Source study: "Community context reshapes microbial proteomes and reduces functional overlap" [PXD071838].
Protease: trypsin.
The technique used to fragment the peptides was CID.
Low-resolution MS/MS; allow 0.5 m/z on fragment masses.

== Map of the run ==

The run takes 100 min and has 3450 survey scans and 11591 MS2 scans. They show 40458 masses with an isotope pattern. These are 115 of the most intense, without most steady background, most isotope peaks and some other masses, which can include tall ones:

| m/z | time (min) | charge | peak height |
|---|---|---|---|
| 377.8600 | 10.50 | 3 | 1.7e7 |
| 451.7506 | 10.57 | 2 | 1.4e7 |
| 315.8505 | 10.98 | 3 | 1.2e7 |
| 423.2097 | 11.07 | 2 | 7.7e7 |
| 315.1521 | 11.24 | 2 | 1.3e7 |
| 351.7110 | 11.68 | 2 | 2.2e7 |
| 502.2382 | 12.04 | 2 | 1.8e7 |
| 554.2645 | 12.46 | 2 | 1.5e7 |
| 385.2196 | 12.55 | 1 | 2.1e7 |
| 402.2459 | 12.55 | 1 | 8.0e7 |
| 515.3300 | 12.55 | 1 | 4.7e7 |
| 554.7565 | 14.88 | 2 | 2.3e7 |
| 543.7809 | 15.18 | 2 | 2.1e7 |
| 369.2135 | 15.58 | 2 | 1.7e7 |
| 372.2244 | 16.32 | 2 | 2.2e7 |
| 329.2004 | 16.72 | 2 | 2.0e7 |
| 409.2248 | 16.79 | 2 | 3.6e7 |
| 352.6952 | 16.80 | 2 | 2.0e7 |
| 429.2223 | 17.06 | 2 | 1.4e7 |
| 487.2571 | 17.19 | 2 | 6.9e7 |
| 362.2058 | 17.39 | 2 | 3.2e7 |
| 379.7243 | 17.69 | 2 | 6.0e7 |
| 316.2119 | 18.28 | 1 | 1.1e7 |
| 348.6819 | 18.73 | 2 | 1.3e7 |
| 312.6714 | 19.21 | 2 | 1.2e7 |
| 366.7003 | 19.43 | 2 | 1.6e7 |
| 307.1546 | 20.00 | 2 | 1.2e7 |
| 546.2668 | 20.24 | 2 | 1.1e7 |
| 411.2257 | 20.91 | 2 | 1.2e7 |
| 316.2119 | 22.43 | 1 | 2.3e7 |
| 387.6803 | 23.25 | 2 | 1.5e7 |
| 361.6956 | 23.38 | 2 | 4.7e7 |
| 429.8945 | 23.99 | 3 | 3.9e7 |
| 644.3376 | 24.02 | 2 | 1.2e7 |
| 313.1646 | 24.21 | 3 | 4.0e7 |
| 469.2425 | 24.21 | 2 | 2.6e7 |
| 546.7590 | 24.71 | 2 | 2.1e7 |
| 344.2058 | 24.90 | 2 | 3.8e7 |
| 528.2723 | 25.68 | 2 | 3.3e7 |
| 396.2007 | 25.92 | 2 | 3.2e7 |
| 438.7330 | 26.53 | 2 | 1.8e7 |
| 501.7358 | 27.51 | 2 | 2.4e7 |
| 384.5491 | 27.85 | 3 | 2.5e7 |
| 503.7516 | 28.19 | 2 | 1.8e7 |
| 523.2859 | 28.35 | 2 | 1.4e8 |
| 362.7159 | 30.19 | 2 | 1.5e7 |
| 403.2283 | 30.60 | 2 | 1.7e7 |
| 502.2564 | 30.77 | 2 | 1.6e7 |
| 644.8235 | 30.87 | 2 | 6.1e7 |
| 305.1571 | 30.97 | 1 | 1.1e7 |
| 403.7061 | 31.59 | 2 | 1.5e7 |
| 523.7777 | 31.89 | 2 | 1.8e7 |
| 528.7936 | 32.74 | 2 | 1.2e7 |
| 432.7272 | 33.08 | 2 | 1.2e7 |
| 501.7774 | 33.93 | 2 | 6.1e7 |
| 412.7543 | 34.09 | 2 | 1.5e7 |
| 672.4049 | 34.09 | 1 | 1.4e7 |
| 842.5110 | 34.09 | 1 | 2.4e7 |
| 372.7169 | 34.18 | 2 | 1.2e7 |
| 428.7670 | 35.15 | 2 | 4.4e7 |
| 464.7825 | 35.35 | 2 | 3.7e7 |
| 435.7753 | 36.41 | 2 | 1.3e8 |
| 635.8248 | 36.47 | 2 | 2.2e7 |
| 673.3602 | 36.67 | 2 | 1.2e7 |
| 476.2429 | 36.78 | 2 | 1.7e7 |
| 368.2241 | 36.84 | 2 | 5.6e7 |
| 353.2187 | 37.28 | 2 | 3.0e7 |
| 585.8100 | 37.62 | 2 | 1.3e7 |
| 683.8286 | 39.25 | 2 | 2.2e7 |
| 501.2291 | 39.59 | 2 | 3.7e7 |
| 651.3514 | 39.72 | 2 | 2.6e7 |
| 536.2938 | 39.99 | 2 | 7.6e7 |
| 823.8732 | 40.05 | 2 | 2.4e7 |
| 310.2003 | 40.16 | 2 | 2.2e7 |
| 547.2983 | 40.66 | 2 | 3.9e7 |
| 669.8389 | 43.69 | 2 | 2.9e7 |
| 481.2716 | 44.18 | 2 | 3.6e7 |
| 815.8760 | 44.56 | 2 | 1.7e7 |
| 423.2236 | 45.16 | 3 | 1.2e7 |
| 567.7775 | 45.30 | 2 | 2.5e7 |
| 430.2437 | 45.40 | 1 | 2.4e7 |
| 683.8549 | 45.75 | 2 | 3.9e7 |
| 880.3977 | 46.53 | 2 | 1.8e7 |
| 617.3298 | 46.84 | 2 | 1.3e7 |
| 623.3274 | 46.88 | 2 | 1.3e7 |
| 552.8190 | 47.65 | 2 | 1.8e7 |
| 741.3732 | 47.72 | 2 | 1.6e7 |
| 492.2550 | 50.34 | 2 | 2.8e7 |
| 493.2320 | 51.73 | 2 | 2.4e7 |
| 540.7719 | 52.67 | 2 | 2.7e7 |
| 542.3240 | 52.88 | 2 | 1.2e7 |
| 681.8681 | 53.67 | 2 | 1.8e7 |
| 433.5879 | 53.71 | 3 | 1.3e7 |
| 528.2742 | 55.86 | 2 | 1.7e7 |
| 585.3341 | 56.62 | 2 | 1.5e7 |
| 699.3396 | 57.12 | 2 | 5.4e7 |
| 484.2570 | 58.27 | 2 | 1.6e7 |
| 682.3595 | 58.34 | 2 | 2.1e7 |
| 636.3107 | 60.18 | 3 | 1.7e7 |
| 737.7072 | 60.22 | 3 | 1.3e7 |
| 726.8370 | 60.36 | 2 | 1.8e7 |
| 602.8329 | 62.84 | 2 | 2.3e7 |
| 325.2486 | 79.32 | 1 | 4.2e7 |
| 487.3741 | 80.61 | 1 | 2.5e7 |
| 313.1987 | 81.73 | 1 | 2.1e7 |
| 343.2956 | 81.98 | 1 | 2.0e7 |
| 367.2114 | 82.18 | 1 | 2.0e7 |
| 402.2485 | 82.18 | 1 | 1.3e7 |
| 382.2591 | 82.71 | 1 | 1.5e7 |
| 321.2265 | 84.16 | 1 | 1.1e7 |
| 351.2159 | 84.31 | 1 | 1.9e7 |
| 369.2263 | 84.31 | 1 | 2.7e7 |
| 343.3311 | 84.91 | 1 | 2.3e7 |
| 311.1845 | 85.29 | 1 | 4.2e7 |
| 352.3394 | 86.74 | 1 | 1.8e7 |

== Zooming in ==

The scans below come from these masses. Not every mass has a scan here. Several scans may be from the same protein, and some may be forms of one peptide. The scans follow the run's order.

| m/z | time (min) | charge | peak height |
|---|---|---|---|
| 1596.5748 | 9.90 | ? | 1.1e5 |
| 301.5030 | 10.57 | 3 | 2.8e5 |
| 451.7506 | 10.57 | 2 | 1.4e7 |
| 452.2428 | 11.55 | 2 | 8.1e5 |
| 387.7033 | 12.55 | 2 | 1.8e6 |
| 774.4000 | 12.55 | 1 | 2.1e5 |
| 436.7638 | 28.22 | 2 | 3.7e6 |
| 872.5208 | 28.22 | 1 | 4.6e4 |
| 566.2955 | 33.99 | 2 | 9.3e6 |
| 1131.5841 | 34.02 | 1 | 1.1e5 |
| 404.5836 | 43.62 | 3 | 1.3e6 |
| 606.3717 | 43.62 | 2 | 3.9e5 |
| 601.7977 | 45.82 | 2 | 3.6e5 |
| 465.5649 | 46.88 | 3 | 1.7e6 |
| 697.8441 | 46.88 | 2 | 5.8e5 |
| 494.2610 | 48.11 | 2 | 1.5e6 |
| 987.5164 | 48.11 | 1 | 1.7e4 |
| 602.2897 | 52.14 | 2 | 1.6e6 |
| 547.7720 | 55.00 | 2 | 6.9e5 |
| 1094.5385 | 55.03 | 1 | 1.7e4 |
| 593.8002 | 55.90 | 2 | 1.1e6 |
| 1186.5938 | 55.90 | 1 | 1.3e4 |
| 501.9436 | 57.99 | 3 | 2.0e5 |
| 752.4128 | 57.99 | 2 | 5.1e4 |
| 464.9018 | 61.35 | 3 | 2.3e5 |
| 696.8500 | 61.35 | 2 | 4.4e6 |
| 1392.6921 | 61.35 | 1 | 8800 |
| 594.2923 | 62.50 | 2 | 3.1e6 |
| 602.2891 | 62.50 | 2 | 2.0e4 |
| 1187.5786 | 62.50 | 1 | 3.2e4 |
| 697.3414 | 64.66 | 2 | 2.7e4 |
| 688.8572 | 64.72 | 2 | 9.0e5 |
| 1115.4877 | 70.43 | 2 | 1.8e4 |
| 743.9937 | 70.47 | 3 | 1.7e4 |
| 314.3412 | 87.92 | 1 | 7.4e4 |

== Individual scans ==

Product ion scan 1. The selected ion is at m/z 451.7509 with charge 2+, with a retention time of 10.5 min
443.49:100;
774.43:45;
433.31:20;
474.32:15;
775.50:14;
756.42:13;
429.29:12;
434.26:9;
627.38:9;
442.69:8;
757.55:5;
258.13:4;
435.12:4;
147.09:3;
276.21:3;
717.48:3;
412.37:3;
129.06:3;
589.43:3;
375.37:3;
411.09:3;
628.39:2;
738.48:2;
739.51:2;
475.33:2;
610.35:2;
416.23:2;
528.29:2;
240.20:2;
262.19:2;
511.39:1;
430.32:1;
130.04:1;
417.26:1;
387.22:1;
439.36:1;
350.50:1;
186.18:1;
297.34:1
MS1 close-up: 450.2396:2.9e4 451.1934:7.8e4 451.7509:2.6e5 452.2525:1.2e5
Fragment assignments: 129.06 -> y1-H2O, 147.09 -> y1, 186.18 -> b2, 258.13 -> y2-H2O, 276.21 -> y2, 375.37 -> y3, 411.09 -> b4-H2O, 412.37 -> b4-NH3, 429.29 -> b4, 430.32 -> b4 13C, 442.69 -> parent-H2O^2+, 474.32 -> y4, 475.33 -> y4 13C, 528.29 -> b5, 589.43 -> y5, 610.35 -> b6-NH3, 627.38 -> b6, 628.39 -> b6 13C, 717.48 -> y6, 738.48 -> b7-H2O, 756.42 -> b7, 757.55 -> b7 13C, 774.43 -> y7, 775.50 -> y7 13C
Likeliest peptide: KGQDVVEK, 0.99
Source protein: Pyruvate:ferredoxin oxidoreductase (SAMN02745229_01393, A0A1M5XY24, Butyrivibrio fibrisolvens)

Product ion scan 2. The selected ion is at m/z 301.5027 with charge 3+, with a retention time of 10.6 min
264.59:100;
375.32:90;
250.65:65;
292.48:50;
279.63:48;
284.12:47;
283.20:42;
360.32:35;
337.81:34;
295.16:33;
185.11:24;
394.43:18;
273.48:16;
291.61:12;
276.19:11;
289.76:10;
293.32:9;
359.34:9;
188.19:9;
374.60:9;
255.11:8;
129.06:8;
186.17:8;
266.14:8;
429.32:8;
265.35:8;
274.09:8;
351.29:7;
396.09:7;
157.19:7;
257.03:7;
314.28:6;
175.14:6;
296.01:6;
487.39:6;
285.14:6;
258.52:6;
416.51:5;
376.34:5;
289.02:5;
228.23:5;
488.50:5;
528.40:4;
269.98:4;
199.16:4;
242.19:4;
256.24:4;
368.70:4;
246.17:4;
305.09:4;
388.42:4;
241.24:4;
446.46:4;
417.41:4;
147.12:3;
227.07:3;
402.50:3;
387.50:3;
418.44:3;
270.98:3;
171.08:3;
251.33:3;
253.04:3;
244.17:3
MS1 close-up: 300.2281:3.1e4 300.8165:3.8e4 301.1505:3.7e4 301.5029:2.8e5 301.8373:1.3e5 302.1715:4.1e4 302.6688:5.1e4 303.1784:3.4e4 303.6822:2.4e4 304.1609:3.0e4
The same neutral mass as scan 1, at another charge and at about the same time. The peaks in common include that scan's b4, b5, y1, y2 and y3.
Fragment assignments: 129.06 -> y1-H2O, 147.12 -> y1, 188.19 -> y3^2+, 264.59 -> b5^2+, 276.19 -> y2, 295.16 -> y5^2+, 359.34 -> y6^2+, 375.32 -> y3, 376.34 -> y3 13C, 429.32 -> b4, 528.40 -> b5
Likeliest peptide: KGQDVVEK, 0.98
Source protein: Pyruvate:ferredoxin oxidoreductase (SAMN02745229_01393, A0A1M5XY24, Butyrivibrio fibrisolvens)

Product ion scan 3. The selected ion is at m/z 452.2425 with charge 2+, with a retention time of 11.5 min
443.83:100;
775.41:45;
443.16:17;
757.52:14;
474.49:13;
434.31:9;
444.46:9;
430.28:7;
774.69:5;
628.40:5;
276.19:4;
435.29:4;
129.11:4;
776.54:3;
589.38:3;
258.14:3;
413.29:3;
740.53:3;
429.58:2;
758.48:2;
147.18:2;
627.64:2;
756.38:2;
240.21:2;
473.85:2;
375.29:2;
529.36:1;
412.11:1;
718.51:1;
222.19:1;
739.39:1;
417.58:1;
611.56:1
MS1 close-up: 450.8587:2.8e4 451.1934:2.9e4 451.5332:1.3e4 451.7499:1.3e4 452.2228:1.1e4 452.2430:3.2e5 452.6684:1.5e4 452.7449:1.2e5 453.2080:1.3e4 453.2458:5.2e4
Compared with scan 1, the neutral mass is about 0.98 Da heavier. Recurring here: that scan's y1, y2, y3, y4 and y5.
Fragment assignments: 129.11 -> y1-H2O, 147.18 -> y1, 258.14 -> y2-H2O, 276.19 -> y2, 375.29 -> y3, 413.29 -> b4-NH3, 430.28 -> b4, 443.16 -> parent-H2O^2+, 474.49 -> y4, 529.36 -> b5, 589.38 -> y5, 628.40 -> b6, 739.39 -> b7-H2O, 740.53 -> b7-NH3, 757.52 -> b7, 775.41 -> y7, 776.54 -> y7 13C
Likeliest peptide: KGQ(deam)DVVEK, 0.98
Source protein: Pyruvate:ferredoxin oxidoreductase (SAMN02745229_01393, A0A1M5XY24, Butyrivibrio fibrisolvens)

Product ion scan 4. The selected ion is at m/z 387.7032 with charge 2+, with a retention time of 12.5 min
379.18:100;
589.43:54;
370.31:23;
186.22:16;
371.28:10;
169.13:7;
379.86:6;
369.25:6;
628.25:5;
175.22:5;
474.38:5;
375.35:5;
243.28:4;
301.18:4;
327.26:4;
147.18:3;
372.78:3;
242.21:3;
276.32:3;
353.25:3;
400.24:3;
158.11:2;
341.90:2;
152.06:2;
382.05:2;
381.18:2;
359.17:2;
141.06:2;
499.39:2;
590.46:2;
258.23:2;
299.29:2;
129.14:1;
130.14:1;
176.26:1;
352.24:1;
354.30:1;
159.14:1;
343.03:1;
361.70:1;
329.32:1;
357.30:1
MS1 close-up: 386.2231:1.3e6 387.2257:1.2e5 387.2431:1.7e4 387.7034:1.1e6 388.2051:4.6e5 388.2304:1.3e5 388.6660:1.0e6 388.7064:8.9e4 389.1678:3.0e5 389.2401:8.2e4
Compared with scan 2, this peptide measures about 128.09 Da lighter. Recurring here: scan 2's y1, y2 and y3. Shifted by that mass: that scan's b4 to 301.18 (b3 here), b5 to 400.24 (b4 here).
Fragment assignments: 147.18 -> y1, 158.11 -> a2, 169.13 -> b2-NH3, 186.22 -> b2, 276.32 -> y2, 301.18 -> b3, 375.35 -> y3, 379.18 -> parent-H2O^2+, 400.24 -> b4, 474.38 -> y4, 589.43 -> y5, 590.46 -> y5 13C, 628.25 -> b6
Likeliest peptide: GQDVVEK, 0.99
Source protein: Pyruvate:ferredoxin oxidoreductase (SAMN02745229_01393, A0A1M5XY24, Butyrivibrio fibrisolvens)

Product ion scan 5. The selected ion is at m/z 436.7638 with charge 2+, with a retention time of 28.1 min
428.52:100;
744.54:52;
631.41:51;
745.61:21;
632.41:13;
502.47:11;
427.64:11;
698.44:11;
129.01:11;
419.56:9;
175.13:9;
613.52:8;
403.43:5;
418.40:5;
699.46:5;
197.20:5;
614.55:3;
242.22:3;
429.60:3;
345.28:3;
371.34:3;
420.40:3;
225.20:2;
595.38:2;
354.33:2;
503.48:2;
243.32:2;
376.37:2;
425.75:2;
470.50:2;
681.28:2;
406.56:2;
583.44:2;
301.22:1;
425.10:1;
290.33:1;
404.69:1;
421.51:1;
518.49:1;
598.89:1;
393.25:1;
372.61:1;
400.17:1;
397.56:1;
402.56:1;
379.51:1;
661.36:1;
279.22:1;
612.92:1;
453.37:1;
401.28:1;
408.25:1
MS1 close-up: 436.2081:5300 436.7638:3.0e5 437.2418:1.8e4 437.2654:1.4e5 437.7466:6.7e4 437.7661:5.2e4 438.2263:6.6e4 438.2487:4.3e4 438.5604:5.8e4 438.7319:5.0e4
Fragment assignments: 175.13 -> y1, 225.20 -> b2-NH3, 242.22 -> b2, 371.34 -> b3, 403.43 -> y3, 427.64 -> parent-H2O^2+, 502.47 -> y4, 503.48 -> y4 13C, 613.52 -> y5-H2O, 614.55 -> y5-H2O 13C, 631.41 -> y5, 632.41 -> y5 13C, 698.44 -> b6, 699.46 -> b6 13C, 744.54 -> y6, 745.61 -> y6 13C
Likeliest peptide: KIEVLDR, 0.99
Source protein: Pyruvate:ferredoxin oxidoreductase (SAMN02745229_01393, A0A1M5XY24, Butyrivibrio fibrisolvens)

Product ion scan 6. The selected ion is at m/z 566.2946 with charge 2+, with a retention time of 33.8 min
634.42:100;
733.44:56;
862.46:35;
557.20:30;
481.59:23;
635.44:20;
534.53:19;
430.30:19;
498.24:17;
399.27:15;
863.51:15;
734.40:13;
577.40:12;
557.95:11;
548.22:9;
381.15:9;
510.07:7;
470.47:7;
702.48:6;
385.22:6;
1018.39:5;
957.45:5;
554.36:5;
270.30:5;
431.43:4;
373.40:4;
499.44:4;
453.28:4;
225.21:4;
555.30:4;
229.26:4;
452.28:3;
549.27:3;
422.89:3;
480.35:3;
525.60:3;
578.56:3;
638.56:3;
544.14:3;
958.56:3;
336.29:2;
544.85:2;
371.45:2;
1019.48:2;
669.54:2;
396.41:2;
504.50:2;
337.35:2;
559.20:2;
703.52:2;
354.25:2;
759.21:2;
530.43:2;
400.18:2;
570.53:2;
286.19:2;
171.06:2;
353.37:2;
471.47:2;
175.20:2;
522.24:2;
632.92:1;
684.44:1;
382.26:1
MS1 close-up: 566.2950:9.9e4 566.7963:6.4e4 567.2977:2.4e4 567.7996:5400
Fragment assignments: 175.20 -> y1, 270.30 -> b3, 373.40 -> y3, 381.15 -> b4-H2O, 382.26 -> b4-H2O 13C, 399.27 -> b4, 400.18 -> b4 13C, 430.30 -> y4, 431.43 -> y4 13C, 480.35 -> b5-H2O, 481.59 -> y9^2+, 498.24 -> b5, 499.44 -> b5 13C, 557.20 -> parent-H2O^2+, 577.40 -> y5, 578.56 -> y5 13C, 634.42 -> y6, 635.44 -> y6 13C, 702.48 -> b7, 703.52 -> b7 13C, 733.44 -> y7, 734.40 -> y7 13C, 862.46 -> y8, 863.51 -> y8 13C, 957.45 -> b10, 958.56 -> b10 13C
Likeliest peptide: IGVEVGM(ox)GPTR, 0.99
Source protein: Pyruvate:ferredoxin oxidoreductase (SAMN02745229_01393, A0A1M5XY24, Butyrivibrio fibrisolvens)

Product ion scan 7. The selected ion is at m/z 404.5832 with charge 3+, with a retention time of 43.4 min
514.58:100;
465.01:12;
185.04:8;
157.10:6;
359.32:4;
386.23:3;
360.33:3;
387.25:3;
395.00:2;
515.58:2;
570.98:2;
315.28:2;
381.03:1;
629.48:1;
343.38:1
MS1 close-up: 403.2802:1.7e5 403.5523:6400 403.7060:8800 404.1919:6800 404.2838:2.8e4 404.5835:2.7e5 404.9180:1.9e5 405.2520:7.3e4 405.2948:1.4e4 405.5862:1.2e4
Fragment assignments: 157.10 -> a2, 185.04 -> b2, 465.01 -> y9^2+, 514.58 -> y10^2+, 629.48 -> y6
Likeliest peptide: ALVDALPASVKK, 0.90
Source protein: Pyruvate:ferredoxin oxidoreductase (SAMN02745229_01393, A0A1M5XY24, Butyrivibrio fibrisolvens)

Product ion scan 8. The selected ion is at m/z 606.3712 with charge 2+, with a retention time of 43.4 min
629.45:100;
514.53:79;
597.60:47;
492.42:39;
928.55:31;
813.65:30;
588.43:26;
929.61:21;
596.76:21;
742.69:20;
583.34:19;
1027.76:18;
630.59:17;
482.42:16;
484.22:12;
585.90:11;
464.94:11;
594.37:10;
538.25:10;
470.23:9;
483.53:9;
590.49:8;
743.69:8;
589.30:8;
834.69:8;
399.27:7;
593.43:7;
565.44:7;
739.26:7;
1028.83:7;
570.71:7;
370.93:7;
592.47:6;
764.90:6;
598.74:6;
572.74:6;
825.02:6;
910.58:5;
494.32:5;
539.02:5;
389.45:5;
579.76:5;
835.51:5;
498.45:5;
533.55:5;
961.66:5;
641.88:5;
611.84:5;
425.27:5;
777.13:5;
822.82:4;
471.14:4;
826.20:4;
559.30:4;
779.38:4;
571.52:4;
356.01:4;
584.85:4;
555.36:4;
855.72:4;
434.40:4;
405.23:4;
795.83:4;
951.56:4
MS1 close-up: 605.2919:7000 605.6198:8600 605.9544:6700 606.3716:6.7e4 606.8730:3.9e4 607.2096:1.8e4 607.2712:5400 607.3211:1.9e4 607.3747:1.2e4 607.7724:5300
Same neutral mass as scan 7, in a different charge state and at about the same time. The peaks in common include scan 7's y6, y9^2+ and y10^2+.
Fragment assignments: 399.27 -> b4, 464.94 -> y9^2+, 470.23 -> b5, 514.53 -> y10^2+, 565.44 -> b6-H2O, 583.34 -> b6, 597.60 -> parent-H2O^2+, 629.45 -> y6, 630.59 -> y6 13C, 742.69 -> y7, 743.69 -> y7 13C, 813.65 -> y8, 910.58 -> y9-H2O, 928.55 -> y9, 929.61 -> y9 13C, 1027.76 -> y10, 1028.83 -> y10 13C
Likeliest peptide: ALVDALPASVKK, 0.99
Source protein: Pyruvate:ferredoxin oxidoreductase (SAMN02745229_01393, A0A1M5XY24, Butyrivibrio fibrisolvens)

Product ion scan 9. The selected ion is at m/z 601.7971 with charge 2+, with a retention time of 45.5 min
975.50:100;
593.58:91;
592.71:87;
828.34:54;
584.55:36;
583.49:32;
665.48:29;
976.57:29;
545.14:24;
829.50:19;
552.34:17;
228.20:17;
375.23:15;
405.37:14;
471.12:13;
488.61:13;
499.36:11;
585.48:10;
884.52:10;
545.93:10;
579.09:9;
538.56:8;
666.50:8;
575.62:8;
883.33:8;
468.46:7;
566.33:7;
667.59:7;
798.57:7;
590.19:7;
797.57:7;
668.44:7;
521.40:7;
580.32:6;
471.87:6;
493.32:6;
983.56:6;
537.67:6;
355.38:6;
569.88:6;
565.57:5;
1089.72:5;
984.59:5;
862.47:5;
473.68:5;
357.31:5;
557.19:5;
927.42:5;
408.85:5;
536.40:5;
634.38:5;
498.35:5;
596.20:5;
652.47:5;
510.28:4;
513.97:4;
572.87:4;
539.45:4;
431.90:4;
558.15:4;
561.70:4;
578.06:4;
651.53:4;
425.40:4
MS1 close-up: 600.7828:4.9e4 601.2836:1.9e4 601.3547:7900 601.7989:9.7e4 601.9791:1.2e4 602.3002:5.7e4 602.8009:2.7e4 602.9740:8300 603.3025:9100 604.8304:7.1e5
Fragment assignments: 228.20 -> b2, 357.31 -> b3-H2O, 375.23 -> b3, 405.37 -> y4, 488.61 -> y8^2+, 510.28 -> a4, 521.40 -> b4-NH3, 538.56 -> b4, 552.34 -> y5, 592.71 -> parent-H2O^2+, 634.38 -> b5-NH3, 651.53 -> b5, 665.48 -> y6, 666.50 -> y6 13C, 798.57 -> b6, 828.34 -> y7, 829.50 -> y7 13C, 884.52 -> a7, 975.50 -> y8, 976.57 -> y8 13C, 1089.72 -> y9
Likeliest peptide: INFYIM(ox)NGSK, 0.99
Source protein: Pyruvate:ferredoxin oxidoreductase (SAMN02745229_01393, A0A1M5XY24, Butyrivibrio fibrisolvens)

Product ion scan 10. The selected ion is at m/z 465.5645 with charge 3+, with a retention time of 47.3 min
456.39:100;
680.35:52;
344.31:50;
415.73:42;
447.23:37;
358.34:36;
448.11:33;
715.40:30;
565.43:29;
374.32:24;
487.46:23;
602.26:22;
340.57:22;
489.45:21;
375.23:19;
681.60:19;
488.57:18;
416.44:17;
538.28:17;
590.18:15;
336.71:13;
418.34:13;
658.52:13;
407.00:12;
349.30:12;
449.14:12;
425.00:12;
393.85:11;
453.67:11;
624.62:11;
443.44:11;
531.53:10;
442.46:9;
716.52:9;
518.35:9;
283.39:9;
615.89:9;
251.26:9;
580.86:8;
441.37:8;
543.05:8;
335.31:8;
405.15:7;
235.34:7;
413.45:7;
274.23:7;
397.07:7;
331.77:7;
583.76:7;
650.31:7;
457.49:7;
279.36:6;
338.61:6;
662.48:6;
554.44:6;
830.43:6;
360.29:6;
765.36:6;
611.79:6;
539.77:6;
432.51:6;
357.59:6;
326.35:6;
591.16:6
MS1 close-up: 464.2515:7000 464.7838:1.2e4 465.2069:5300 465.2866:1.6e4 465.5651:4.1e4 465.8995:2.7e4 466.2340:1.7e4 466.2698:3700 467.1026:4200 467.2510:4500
Fragment assignments: 283.39 -> y5^2+ or b3-H2O, 349.30 -> b7-H2O^2+, 358.34 -> b7^2+, 415.73 -> b8^2+, 418.34 -> y4, 489.45 -> b9^2+, 539.77 -> b10^2+, 565.43 -> y5, 602.26 -> b6, 611.79 -> y11^2+, 615.89 -> b12-H2O^2+, 680.35 -> y6, 715.40 -> b7, 716.52 -> b7 13C, 830.43 -> b8
Likeliest peptide: DGKDEGLDFTVAK, 0.99
Source protein: Pyruvate:ferredoxin oxidoreductase (SAMN02745229_01393, A0A1M5XY24, Butyrivibrio fibrisolvens)

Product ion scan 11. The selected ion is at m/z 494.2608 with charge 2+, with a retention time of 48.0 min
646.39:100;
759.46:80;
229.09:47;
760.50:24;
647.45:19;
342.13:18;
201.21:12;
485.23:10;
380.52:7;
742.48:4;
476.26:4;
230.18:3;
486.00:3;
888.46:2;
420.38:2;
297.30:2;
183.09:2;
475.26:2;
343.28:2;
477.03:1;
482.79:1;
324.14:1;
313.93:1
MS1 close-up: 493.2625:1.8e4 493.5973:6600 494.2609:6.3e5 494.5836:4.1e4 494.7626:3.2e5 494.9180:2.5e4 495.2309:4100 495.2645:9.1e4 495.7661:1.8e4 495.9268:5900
Fragment assignments: 201.21 -> a2, 229.09 -> b2, 342.13 -> b3, 380.52 -> y6^2+, 420.38 -> y3, 485.23 -> parent-H2O^2+, 646.39 -> y5, 647.45 -> y5 13C, 742.48 -> y6-NH3, 759.46 -> y6, 760.50 -> y6 13C, 888.46 -> y7
Likeliest peptide: VEIPESWK, 0.98
Source protein: Pyruvate:ferredoxin oxidoreductase (SAMN02745229_01393, A0A1M5XY24, Butyrivibrio fibrisolvens)

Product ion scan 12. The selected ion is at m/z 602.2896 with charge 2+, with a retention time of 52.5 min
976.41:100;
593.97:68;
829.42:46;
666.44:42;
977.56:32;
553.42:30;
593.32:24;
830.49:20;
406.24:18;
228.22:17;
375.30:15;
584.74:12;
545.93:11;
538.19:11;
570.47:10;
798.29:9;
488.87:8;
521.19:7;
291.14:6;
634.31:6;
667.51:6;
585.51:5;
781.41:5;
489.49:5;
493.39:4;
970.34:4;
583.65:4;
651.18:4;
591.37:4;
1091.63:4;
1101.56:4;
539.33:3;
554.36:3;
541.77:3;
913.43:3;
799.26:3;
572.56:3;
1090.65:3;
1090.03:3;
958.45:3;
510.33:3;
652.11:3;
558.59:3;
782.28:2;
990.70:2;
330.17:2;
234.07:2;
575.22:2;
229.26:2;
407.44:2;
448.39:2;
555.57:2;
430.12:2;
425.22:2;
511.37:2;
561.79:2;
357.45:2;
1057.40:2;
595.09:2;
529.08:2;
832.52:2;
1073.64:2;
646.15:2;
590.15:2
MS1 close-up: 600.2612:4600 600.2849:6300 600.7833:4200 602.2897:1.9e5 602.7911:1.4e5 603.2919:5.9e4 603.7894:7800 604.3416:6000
Relative to scan 9, the neutral mass is about 0.98 Da heavier. Shared peaks include that scan's b2, b3, b4, b6 and y8^2+.
Fragment assignments: 228.22 -> b2, 234.07 -> y2, 291.14 -> y3, 375.30 -> b3, 406.24 -> y4, 488.87 -> y8^2+, 510.33 -> a4, 521.19 -> b4-NH3, 538.19 -> b4, 539.33 -> b4 13C, 545.93 -> y9^2+, 553.42 -> y5, 554.36 -> y5 13C, 593.32 -> parent-H2O^2+, 634.31 -> b5-NH3, 666.44 -> y6, 667.51 -> y6 13C, 781.41 -> b6-NH3, 782.28 -> b6-NH3 13C, 798.29 -> b6, 799.26 -> b6 13C, 829.42 -> y7, 830.49 -> y7 13C, 913.43 -> b7, 958.45 -> y8-H2O, 970.34 -> b8, 976.41 -> y8, 977.56 -> y8 13C, 1057.40 -> b9, 1090.65 -> y9
Likeliest peptide: INFYIM(ox)N(deam)GSK, 0.99
Source protein: Pyruvate:ferredoxin oxidoreductase (SAMN02745229_01393, A0A1M5XY24, Butyrivibrio fibrisolvens)

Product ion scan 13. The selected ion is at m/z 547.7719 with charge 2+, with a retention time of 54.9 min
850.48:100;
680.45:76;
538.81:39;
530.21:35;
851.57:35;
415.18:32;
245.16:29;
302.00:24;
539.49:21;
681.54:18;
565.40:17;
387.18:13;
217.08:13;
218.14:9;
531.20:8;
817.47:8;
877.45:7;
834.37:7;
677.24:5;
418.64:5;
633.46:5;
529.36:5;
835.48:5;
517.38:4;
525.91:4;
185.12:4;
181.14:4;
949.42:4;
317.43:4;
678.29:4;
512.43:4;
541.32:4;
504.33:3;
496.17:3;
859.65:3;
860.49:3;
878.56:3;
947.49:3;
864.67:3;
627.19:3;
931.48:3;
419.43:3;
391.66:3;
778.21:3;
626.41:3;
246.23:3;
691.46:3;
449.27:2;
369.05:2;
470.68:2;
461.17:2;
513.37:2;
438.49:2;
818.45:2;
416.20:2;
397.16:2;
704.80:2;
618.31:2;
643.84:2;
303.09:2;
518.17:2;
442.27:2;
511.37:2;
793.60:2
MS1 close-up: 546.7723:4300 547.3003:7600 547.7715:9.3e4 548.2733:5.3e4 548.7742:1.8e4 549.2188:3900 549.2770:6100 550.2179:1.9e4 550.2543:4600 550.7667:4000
Compared with scan 10, this peptide measures about 300.14 Da lighter. Shared peaks include that scan's y5 and y6. Shifted by that mass: scan 10's b6 to 302.00 (b3 here), b7 to 415.18 (b4 here), b8 to 530.21 (b5 here).
Fragment assignments: 217.08 -> a2, 245.16 -> b2, 302.00 -> b3, 387.18 -> a4, 415.18 -> b4, 416.20 -> b4 13C, 530.21 -> b5, 531.20 -> b5 13C, 538.81 -> parent-H2O^2+, 565.40 -> y5, 677.24 -> b6, 680.45 -> y6, 681.54 -> y6 13C, 778.21 -> b7, 850.48 -> y8, 851.57 -> y8 13C, 877.45 -> b8, 878.56 -> b8 13C
Likeliest peptide: DEGLDFTVAK, 0.99
Source protein: Pyruvate:ferredoxin oxidoreductase (SAMN02745229_01393, A0A1M5XY24, Butyrivibrio fibrisolvens)

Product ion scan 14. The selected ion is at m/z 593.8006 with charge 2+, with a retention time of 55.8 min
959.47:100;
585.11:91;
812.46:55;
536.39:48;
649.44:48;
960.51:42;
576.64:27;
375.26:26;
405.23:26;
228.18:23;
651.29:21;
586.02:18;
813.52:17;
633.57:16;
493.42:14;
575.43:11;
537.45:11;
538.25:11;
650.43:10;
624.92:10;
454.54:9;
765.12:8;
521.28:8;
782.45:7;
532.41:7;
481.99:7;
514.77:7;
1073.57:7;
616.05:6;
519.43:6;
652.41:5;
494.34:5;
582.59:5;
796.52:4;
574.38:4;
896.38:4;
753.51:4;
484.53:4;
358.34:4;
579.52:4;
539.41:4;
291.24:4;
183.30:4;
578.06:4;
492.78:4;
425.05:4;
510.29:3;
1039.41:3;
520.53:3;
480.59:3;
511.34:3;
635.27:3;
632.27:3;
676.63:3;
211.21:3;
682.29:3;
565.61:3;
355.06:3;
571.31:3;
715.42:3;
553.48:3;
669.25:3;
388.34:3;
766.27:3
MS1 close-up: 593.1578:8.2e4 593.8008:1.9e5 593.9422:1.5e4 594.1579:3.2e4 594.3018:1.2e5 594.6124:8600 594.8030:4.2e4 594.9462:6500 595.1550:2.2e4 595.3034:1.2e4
Compared with scan 9, the neutral mass is about 15.99 Da lighter. Shared peaks include scan 9's b2, b3, b5 and y4. Shifted by that mass: scan 9's b6 to 782.45, y5 to 536.39, y6 to 649.44, y7 to 812.46, y8 to 959.47.
Fragment assignments: 211.21 -> b2-NH3, 228.18 -> b2, 291.24 -> y3, 358.34 -> b3-NH3, 375.26 -> b3, 405.23 -> y4, 510.29 -> a4, 521.28 -> b4-NH3, 536.39 -> y5, 585.11 -> parent-H2O^2+, 632.27 -> y6-NH3, 649.44 -> y6, 650.43 -> y6 13C, 651.29 -> b5, 652.41 -> b5 13C, 782.45 -> b6, 812.46 -> y7, 813.52 -> y7 13C, 896.38 -> b7, 959.47 -> y8, 960.51 -> y8 13C, 1073.57 -> y9
Likeliest peptide: INFYIMNGSK, 0.99
Source protein: Pyruvate:ferredoxin oxidoreductase (SAMN02745229_01393, A0A1M5XY24, Butyrivibrio fibrisolvens)

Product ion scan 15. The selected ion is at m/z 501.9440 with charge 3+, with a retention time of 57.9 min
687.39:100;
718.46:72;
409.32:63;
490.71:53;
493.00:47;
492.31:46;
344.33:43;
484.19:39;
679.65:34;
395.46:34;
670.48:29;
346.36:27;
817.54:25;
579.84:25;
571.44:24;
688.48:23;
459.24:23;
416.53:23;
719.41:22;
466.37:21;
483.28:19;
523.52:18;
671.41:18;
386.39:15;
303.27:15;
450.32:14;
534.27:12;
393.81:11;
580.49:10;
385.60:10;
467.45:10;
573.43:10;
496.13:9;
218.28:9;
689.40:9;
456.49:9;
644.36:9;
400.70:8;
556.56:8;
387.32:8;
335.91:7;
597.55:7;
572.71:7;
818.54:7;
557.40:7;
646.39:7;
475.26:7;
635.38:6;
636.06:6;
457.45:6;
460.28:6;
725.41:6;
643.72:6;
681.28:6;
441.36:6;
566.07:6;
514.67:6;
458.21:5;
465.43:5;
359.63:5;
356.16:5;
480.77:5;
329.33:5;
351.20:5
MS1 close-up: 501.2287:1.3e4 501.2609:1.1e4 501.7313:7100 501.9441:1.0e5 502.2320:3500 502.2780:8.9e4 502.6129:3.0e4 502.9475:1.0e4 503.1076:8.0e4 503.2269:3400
Fragment assignments: 218.28 -> y2, 329.33 -> y3-NH3, 344.33 -> y6^2+, 346.36 -> y3, 393.81 -> y7^2+, 409.32 -> b7^2+, 441.36 -> y4-H2O, 456.49 -> b4, 459.24 -> y4, 460.28 -> y4 13C, 466.37 -> b8^2+, 496.13 -> parent-H2O^3+, 523.52 -> b9^2+, 571.44 -> b5, 573.43 -> y5, 579.84 -> b10^2+, 670.48 -> b12-H2O^2+ or y6-NH3, 679.65 -> b12^2+, 687.39 -> y6, 718.46 -> b6, 719.41 -> b6 13C, 817.54 -> b7, 818.54 -> b7 13C
Likeliest peptide: KDVIDFVNNIQAK, 0.99
Source protein: Pyruvate:ferredoxin oxidoreductase (SAMN02745229_01393, A0A1M5XY24, Butyrivibrio fibrisolvens)

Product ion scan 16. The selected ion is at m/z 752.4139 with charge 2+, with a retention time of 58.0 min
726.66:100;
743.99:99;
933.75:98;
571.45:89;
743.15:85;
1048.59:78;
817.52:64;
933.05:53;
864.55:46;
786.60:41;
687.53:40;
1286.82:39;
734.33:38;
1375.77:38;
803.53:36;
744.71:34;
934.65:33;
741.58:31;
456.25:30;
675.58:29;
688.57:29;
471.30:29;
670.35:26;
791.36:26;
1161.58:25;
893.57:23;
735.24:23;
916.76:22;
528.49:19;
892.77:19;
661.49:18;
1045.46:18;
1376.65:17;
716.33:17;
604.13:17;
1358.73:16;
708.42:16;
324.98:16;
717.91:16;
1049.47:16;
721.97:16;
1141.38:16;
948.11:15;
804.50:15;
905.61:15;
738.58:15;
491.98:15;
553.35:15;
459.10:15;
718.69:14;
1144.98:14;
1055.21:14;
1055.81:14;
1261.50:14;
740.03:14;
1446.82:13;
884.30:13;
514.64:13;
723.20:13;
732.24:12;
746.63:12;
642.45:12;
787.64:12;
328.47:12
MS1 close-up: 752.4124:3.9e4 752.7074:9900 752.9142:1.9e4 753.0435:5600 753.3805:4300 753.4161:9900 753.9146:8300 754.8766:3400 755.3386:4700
The same neutral mass as scan 15, at another charge and at about the same time. Shared peaks include that scan's b4, b5, b7 and y6.
Fragment assignments: 456.25 -> b4, 553.35 -> b5-H2O, 571.45 -> b5, 687.53 -> y6, 743.15 -> parent-H2O^2+, 786.60 -> y7, 787.64 -> y7 13C, 817.52 -> b7, 933.75 -> y8, 934.65 -> y8 13C, 1045.46 -> b9, 1048.59 -> y9, 1049.47 -> y9 13C, 1161.58 -> y10, 1286.82 -> b11, 1358.73 -> y12-NH3, 1375.77 -> y12, 1376.65 -> y12 13C
Likeliest peptide: KDVIDFVNNIQAK, 0.99
Source protein: Pyruvate:ferredoxin oxidoreductase (SAMN02745229_01393, A0A1M5XY24, Butyrivibrio fibrisolvens)

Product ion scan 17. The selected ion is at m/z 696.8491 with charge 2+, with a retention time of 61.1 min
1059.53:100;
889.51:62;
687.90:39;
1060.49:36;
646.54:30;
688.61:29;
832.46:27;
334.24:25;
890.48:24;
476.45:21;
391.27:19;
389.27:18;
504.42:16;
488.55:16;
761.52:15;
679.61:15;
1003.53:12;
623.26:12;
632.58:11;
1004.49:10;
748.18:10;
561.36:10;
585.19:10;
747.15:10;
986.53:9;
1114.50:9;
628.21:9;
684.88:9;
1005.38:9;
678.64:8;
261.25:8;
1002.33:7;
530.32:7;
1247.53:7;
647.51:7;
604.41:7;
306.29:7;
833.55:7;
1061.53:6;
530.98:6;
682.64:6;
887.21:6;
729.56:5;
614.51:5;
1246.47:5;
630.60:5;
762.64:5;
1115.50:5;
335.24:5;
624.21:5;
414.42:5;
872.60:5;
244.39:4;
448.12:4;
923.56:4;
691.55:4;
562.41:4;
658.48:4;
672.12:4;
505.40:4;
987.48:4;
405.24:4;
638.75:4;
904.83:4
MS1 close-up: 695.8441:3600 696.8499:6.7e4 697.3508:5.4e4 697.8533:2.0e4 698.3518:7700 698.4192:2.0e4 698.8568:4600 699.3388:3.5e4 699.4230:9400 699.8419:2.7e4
Fragment assignments: 261.25 -> y2, 306.29 -> a2, 334.24 -> b2, 389.27 -> y4, 391.27 -> b3, 476.45 -> a4, 488.55 -> y5, 504.42 -> b4, 505.40 -> b4 13C, 530.32 -> y12^2+, 561.36 -> b5, 562.41 -> b5 13C, 604.41 -> a6, 623.26 -> y13^2+, 632.58 -> b6, 646.54 -> y7, 647.51 -> y7 13C, 687.90 -> parent-H2O^2+, 729.56 -> b7-H2O, 761.52 -> y8, 762.64 -> y8 13C, 832.46 -> y9, 833.55 -> y9 13C, 872.60 -> y10-NH3, 889.51 -> y10, 890.48 -> y10 13C, 986.53 -> b10-H2O, 987.48 -> b10-H2O 13C, 1059.53 -> y12, 1060.49 -> y12 13C, 1114.50 -> b12-H2O, 1115.50 -> b12-H2O 13C, 1246.47 -> b13
Likeliest peptide: FWGLGADGTVGANK, 0.99
Source protein: Pyruvate:ferredoxin oxidoreductase (SAMN02745229_01393, A0A1M5XY24, Butyrivibrio fibrisolvens)

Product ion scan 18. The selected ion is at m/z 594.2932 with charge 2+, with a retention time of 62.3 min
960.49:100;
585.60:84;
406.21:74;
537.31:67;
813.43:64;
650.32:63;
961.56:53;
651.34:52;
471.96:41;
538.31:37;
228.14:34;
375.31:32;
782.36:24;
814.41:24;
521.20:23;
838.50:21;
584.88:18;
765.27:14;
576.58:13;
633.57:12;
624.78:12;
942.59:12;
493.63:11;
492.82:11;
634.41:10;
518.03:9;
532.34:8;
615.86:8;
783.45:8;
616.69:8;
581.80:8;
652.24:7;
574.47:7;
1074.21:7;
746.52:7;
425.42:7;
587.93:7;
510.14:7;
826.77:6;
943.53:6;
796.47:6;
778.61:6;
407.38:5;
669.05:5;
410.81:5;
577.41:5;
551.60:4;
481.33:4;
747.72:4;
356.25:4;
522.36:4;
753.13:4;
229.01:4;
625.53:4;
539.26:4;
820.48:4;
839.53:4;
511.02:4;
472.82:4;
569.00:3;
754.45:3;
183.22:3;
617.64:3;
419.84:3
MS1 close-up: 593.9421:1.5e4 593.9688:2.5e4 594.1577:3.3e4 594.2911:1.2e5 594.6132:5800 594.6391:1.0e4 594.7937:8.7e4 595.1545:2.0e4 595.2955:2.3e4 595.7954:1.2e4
Relative to scan 14, the neutral mass is about 0.99 Da heavier. The peaks in common include that scan's b2, b3 and b6.
Fragment assignments: 228.14 -> b2, 375.31 -> b3, 406.21 -> y4, 521.20 -> b4-NH3, 522.36 -> b4-NH3 13C, 537.31 -> y5, 585.60 -> parent-H2O^2+, 650.32 -> y6, 754.45 -> a6, 782.36 -> b6, 783.45 -> b6 13C, 796.47 -> y7-NH3, 813.43 -> y7, 814.41 -> y7 13C, 960.49 -> y8, 961.56 -> y8 13C
Likeliest peptide: INFYIMN(deam)GSK, 0.95
Source protein: Pyruvate:ferredoxin oxidoreductase (SAMN02745229_01393, A0A1M5XY24, Butyrivibrio fibrisolvens)

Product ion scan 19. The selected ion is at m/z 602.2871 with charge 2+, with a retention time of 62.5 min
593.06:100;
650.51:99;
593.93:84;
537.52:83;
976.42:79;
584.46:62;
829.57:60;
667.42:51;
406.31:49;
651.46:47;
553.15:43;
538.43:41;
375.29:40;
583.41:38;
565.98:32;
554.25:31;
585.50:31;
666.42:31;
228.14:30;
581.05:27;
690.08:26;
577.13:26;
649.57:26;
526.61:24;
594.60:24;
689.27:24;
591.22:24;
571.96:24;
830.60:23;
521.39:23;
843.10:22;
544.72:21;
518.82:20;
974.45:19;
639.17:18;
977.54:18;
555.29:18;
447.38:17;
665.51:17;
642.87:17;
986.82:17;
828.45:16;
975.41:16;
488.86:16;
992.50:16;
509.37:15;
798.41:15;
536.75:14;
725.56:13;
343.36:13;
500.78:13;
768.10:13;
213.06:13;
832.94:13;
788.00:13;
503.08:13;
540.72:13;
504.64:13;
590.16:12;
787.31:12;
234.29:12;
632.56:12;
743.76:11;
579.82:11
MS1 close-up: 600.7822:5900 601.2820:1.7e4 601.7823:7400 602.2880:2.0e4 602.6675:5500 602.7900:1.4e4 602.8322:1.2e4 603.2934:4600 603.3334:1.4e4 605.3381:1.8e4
The same precursor as scan 12, but 10 min later. Recurring here: that scan's b6, y2, y4, y5, y6, y7, y8 and y8^2+.
Fragment assignments: 228.14 -> b2, 234.29 -> y2, 375.29 -> b3, 406.31 -> y4, 488.86 -> y8^2+, 521.39 -> b4-NH3, 553.15 -> y5, 593.06 -> parent-H2O^2+, 666.42 -> y6, 798.41 -> b6, 829.57 -> y7, 830.60 -> y7 13C, 976.42 -> y8, 977.54 -> y8 13C
Likeliest peptide: INFYIM(ox)N(deam)GSK, 0.95
Source protein: Pyruvate:ferredoxin oxidoreductase (SAMN02745229_01393, A0A1M5XY24, Butyrivibrio fibrisolvens)

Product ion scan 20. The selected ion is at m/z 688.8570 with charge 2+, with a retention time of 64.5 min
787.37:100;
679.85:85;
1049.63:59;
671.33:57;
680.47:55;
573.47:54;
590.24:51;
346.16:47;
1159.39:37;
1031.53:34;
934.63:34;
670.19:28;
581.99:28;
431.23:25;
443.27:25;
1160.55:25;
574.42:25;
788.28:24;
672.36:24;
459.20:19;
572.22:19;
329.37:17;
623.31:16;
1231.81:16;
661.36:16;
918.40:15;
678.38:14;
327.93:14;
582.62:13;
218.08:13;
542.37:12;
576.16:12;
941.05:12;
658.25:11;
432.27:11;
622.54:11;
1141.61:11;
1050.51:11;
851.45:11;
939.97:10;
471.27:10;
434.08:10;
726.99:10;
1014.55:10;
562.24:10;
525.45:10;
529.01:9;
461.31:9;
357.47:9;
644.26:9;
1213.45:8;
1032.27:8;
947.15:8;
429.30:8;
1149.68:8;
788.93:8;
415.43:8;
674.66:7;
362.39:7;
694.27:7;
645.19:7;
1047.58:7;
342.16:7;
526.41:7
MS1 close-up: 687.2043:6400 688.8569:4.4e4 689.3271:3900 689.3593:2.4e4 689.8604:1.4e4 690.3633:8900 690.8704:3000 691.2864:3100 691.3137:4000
Against scan 15, this peptide measures about 127.11 Da lighter. Shared peaks include scan 15's y2, y3 and y4.
Fragment assignments: 218.08 -> y2, 346.16 -> y3, 415.43 -> a4, 443.27 -> b4, 459.20 -> y4, 525.45 -> y9^2+, 562.24 -> a5, 572.22 -> b5-H2O, 581.99 -> y10^2+, 590.24 -> b5, 671.33 -> b6-H2O or y6-NH3, 679.85 -> parent-H2O^2+, 787.37 -> y7, 788.28 -> y7 13C, 918.40 -> b8, 934.63 -> y8, 1014.55 -> b9-NH3, 1031.53 -> b9, 1049.63 -> y9, 1050.51 -> y9 13C, 1141.61 -> b10-H2O, 1159.39 -> b10, 1160.55 -> b10 13C, 1213.45 -> b11-NH3
Likeliest peptide: DVIDFVNN(deam)IQAK, 0.55 / DVIDFVN(deam)NIQAK, 0.40
Source protein: Pyruvate:ferredoxin oxidoreductase (SAMN02745229_01393, A0A1M5XY24, Butyrivibrio fibrisolvens)

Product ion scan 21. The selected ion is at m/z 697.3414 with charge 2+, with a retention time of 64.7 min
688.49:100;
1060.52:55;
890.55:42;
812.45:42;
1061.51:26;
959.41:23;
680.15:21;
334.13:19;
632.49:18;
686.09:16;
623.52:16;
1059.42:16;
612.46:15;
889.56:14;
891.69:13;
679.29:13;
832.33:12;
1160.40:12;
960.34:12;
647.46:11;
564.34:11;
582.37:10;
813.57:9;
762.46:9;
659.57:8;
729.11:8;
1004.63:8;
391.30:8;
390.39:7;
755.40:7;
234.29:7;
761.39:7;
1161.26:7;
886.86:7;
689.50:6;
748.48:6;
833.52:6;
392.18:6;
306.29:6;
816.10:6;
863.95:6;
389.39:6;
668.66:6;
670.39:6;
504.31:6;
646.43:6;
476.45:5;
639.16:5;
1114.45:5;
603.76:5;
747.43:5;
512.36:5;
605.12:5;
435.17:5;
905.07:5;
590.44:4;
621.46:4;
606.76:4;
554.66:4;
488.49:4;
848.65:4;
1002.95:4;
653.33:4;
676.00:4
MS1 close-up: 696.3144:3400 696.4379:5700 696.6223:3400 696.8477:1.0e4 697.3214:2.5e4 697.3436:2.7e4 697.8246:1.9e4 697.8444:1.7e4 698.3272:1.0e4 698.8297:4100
Against scan 17, this peptide measures about 0.98 Da heavier. Recurring here: scan 17's b2, b3, b4 and b6.
Fragment assignments: 306.29 -> a2, 334.13 -> b2, 390.39 -> y4, 391.30 -> b3, 476.45 -> a4, 504.31 -> b4, 590.44 -> y6, 632.49 -> b6, 647.46 -> y7, 688.49 -> parent-H2O^2+, 747.43 -> b7, 762.46 -> y8, 890.55 -> y10, 891.69 -> y10 13C, 1004.63 -> b10, 1060.52 -> y12
Likeliest peptide: FWGLGADGTVGAN(deam)K, 0.95
Source protein: Pyruvate:ferredoxin oxidoreductase (SAMN02745229_01393, A0A1M5XY24, Butyrivibrio fibrisolvens)

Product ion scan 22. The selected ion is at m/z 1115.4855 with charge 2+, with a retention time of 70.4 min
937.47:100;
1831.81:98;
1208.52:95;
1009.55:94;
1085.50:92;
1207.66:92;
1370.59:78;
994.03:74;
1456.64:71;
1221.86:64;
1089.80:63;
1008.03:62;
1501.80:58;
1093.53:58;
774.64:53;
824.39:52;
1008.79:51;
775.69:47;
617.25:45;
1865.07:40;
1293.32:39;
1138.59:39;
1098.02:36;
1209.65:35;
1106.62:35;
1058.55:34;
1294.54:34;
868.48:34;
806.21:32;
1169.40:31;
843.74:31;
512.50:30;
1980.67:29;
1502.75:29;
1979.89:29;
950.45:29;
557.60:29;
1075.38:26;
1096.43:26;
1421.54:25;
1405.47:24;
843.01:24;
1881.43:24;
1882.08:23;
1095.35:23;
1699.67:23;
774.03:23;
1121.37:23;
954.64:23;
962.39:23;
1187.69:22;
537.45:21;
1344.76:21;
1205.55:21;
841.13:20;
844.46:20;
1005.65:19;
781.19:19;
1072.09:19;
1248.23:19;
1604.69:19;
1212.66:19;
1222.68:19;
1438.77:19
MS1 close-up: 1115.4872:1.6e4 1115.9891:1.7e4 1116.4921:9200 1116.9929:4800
Fragment assignments: 512.50 -> y4, 774.64 -> y6, 937.47 -> y7, 1005.65 -> b9-H2O, 1106.62 -> parent-H2O^2+, 1205.55 -> b11-NH3, 1207.66 -> y10, 1370.59 -> y11, 1438.77 -> b13-H2O, 1456.64 -> b13, 1501.80 -> y12, 1502.75 -> y12 13C, 1699.67 -> y14-H2O, 1831.81 -> y15, 1882.08 -> b16, 1979.89 -> b17-NH3
Likeliest peptide: IIGDNTDMYAQAYFDYDSK, 0.99
Source protein: Pyruvate:ferredoxin oxidoreductase (SAMN02745229_01393, A0A1M5XY24, Butyrivibrio fibrisolvens)

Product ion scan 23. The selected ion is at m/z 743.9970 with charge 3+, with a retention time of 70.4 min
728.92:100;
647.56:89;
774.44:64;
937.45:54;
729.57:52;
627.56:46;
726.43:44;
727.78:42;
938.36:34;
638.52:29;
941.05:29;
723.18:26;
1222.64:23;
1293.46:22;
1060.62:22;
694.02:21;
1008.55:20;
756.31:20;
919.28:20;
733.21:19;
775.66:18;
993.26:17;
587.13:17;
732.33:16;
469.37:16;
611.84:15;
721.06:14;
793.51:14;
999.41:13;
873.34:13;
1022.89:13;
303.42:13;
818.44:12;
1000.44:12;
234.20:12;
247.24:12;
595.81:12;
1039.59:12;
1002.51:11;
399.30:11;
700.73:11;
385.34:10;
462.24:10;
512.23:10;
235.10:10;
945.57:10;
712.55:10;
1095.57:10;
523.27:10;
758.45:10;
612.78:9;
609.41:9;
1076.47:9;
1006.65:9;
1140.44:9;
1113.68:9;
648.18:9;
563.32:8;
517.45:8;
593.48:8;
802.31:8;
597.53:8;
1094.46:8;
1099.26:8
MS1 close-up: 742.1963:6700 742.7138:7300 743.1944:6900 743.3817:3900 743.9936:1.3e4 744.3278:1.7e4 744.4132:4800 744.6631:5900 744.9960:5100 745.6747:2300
Fragment assignments: 234.20 -> y2, 399.30 -> b4, 469.37 -> y7^2+, 512.23 -> y4 or b9^2+, 597.53 -> b6-NH3, 609.41 -> y5-H2O, 611.84 -> b11^2+, 627.56 -> y5, 638.52 -> b12-H2O^2+, 647.56 -> b12^2+, 728.92 -> b13^2+, 774.44 -> y6, 793.51 -> b14-H2O^2+, 802.31 -> b14^2+, 937.45 -> y7, 938.36 -> y7 13C, 999.41 -> b17^2+, 1002.51 -> y17^2+, 1008.55 -> y8, 1094.46 -> b10, 1222.64 -> b11
Likeliest peptide: IIGDNTDMYAQAYFDYDSK, 0.99
Source protein: Pyruvate:ferredoxin oxidoreductase (SAMN02745229_01393, A0A1M5XY24, Butyrivibrio fibrisolvens)

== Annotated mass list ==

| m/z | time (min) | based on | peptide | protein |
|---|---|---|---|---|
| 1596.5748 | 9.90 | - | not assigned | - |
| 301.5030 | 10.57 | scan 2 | KGQDVVEK | Pyruvate:ferredoxin oxidoreductase (A0A1M5XY24) |
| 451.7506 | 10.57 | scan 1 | KGQDVVEK | Pyruvate:ferredoxin oxidoreductase (A0A1M5XY24) |
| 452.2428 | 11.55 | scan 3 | KGQ(deam)DVVEK | Pyruvate:ferredoxin oxidoreductase (A0A1M5XY24) |
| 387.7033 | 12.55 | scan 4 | GQDVVEK | Pyruvate:ferredoxin oxidoreductase (A0A1M5XY24) |
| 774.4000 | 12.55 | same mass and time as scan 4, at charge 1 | GQDVVEK | Pyruvate:ferredoxin oxidoreductase (A0A1M5XY24) |
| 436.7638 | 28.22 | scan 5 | KIEVLDR | Pyruvate:ferredoxin oxidoreductase (A0A1M5XY24) |
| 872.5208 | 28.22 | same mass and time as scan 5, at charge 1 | KIEVLDR | Pyruvate:ferredoxin oxidoreductase (A0A1M5XY24) |
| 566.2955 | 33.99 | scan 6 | IGVEVGM(ox)GPTR | Pyruvate:ferredoxin oxidoreductase (A0A1M5XY24) |
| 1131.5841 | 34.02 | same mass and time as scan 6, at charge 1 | IGVEVGM(ox)GPTR | Pyruvate:ferredoxin oxidoreductase (A0A1M5XY24) |
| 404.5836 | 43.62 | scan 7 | ALVDALPASVKK | Pyruvate:ferredoxin oxidoreductase (A0A1M5XY24) |
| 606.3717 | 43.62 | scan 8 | ALVDALPASVKK | Pyruvate:ferredoxin oxidoreductase (A0A1M5XY24) |
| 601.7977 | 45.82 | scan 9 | INFYIM(ox)NGSK | Pyruvate:ferredoxin oxidoreductase (A0A1M5XY24) |
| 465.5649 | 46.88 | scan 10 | DGKDEGLDFTVAK | Pyruvate:ferredoxin oxidoreductase (A0A1M5XY24) |
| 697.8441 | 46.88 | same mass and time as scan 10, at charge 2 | DGKDEGLDFTVAK | Pyruvate:ferredoxin oxidoreductase (A0A1M5XY24) |
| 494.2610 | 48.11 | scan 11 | VEIPESWK | Pyruvate:ferredoxin oxidoreductase (A0A1M5XY24) |
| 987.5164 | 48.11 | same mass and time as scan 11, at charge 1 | VEIPESWK | Pyruvate:ferredoxin oxidoreductase (A0A1M5XY24) |
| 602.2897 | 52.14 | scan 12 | INFYIM(ox)N(deam)GSK | Pyruvate:ferredoxin oxidoreductase (A0A1M5XY24) |
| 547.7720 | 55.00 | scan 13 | DEGLDFTVAK | Pyruvate:ferredoxin oxidoreductase (A0A1M5XY24) |
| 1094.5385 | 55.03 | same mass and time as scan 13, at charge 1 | DEGLDFTVAK | Pyruvate:ferredoxin oxidoreductase (A0A1M5XY24) |
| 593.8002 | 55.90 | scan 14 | INFYIMNGSK | Pyruvate:ferredoxin oxidoreductase (A0A1M5XY24) |
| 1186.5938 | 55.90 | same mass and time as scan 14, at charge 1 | INFYIMNGSK | Pyruvate:ferredoxin oxidoreductase (A0A1M5XY24) |
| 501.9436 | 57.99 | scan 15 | KDVIDFVNNIQAK | Pyruvate:ferredoxin oxidoreductase (A0A1M5XY24) |
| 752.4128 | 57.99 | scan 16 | KDVIDFVNNIQAK | Pyruvate:ferredoxin oxidoreductase (A0A1M5XY24) |
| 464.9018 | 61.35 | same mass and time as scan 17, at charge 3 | FWGLGADGTVGANK | Pyruvate:ferredoxin oxidoreductase (A0A1M5XY24) |
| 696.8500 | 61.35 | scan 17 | FWGLGADGTVGANK | Pyruvate:ferredoxin oxidoreductase (A0A1M5XY24) |
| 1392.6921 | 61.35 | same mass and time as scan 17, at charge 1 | FWGLGADGTVGANK | Pyruvate:ferredoxin oxidoreductase (A0A1M5XY24) |
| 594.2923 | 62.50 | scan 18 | INFYIMN(deam)GSK | Pyruvate:ferredoxin oxidoreductase (A0A1M5XY24) |
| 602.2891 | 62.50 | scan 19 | INFYIM(ox)N(deam)GSK | Pyruvate:ferredoxin oxidoreductase (A0A1M5XY24) |
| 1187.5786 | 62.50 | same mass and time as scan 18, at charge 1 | INFYIMN(deam)GSK | Pyruvate:ferredoxin oxidoreductase (A0A1M5XY24) |
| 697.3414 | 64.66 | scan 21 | FWGLGADGTVGAN(deam)K | Pyruvate:ferredoxin oxidoreductase (A0A1M5XY24) |
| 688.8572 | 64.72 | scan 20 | DVIDFVNN(deam)IQAK (site uncertain) | Pyruvate:ferredoxin oxidoreductase (A0A1M5XY24) |
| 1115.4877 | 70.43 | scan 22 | IIGDNTDMYAQAYFDYDSK | Pyruvate:ferredoxin oxidoreductase (A0A1M5XY24) |
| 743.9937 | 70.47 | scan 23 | IIGDNTDMYAQAYFDYDSK | Pyruvate:ferredoxin oxidoreductase (A0A1M5XY24) |
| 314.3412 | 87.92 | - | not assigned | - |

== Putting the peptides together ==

- Scans 1, 2, 3, 4, 5, 6, 7, 8, 9, 10, 11, 12, 13, 14, 15, 16, 17, 18, 19, 20, 21, 22 and 23: 13 peptides of Pyruvate:ferredoxin oxidoreductase (SAMN02745229_01393, A0A1M5XY24, Butyrivibrio fibrisolvens). These scans cover residues 312-329, 418-431, 436-454, 534-554, 590-597, 614-634 and 638-650 of its 1177 residues.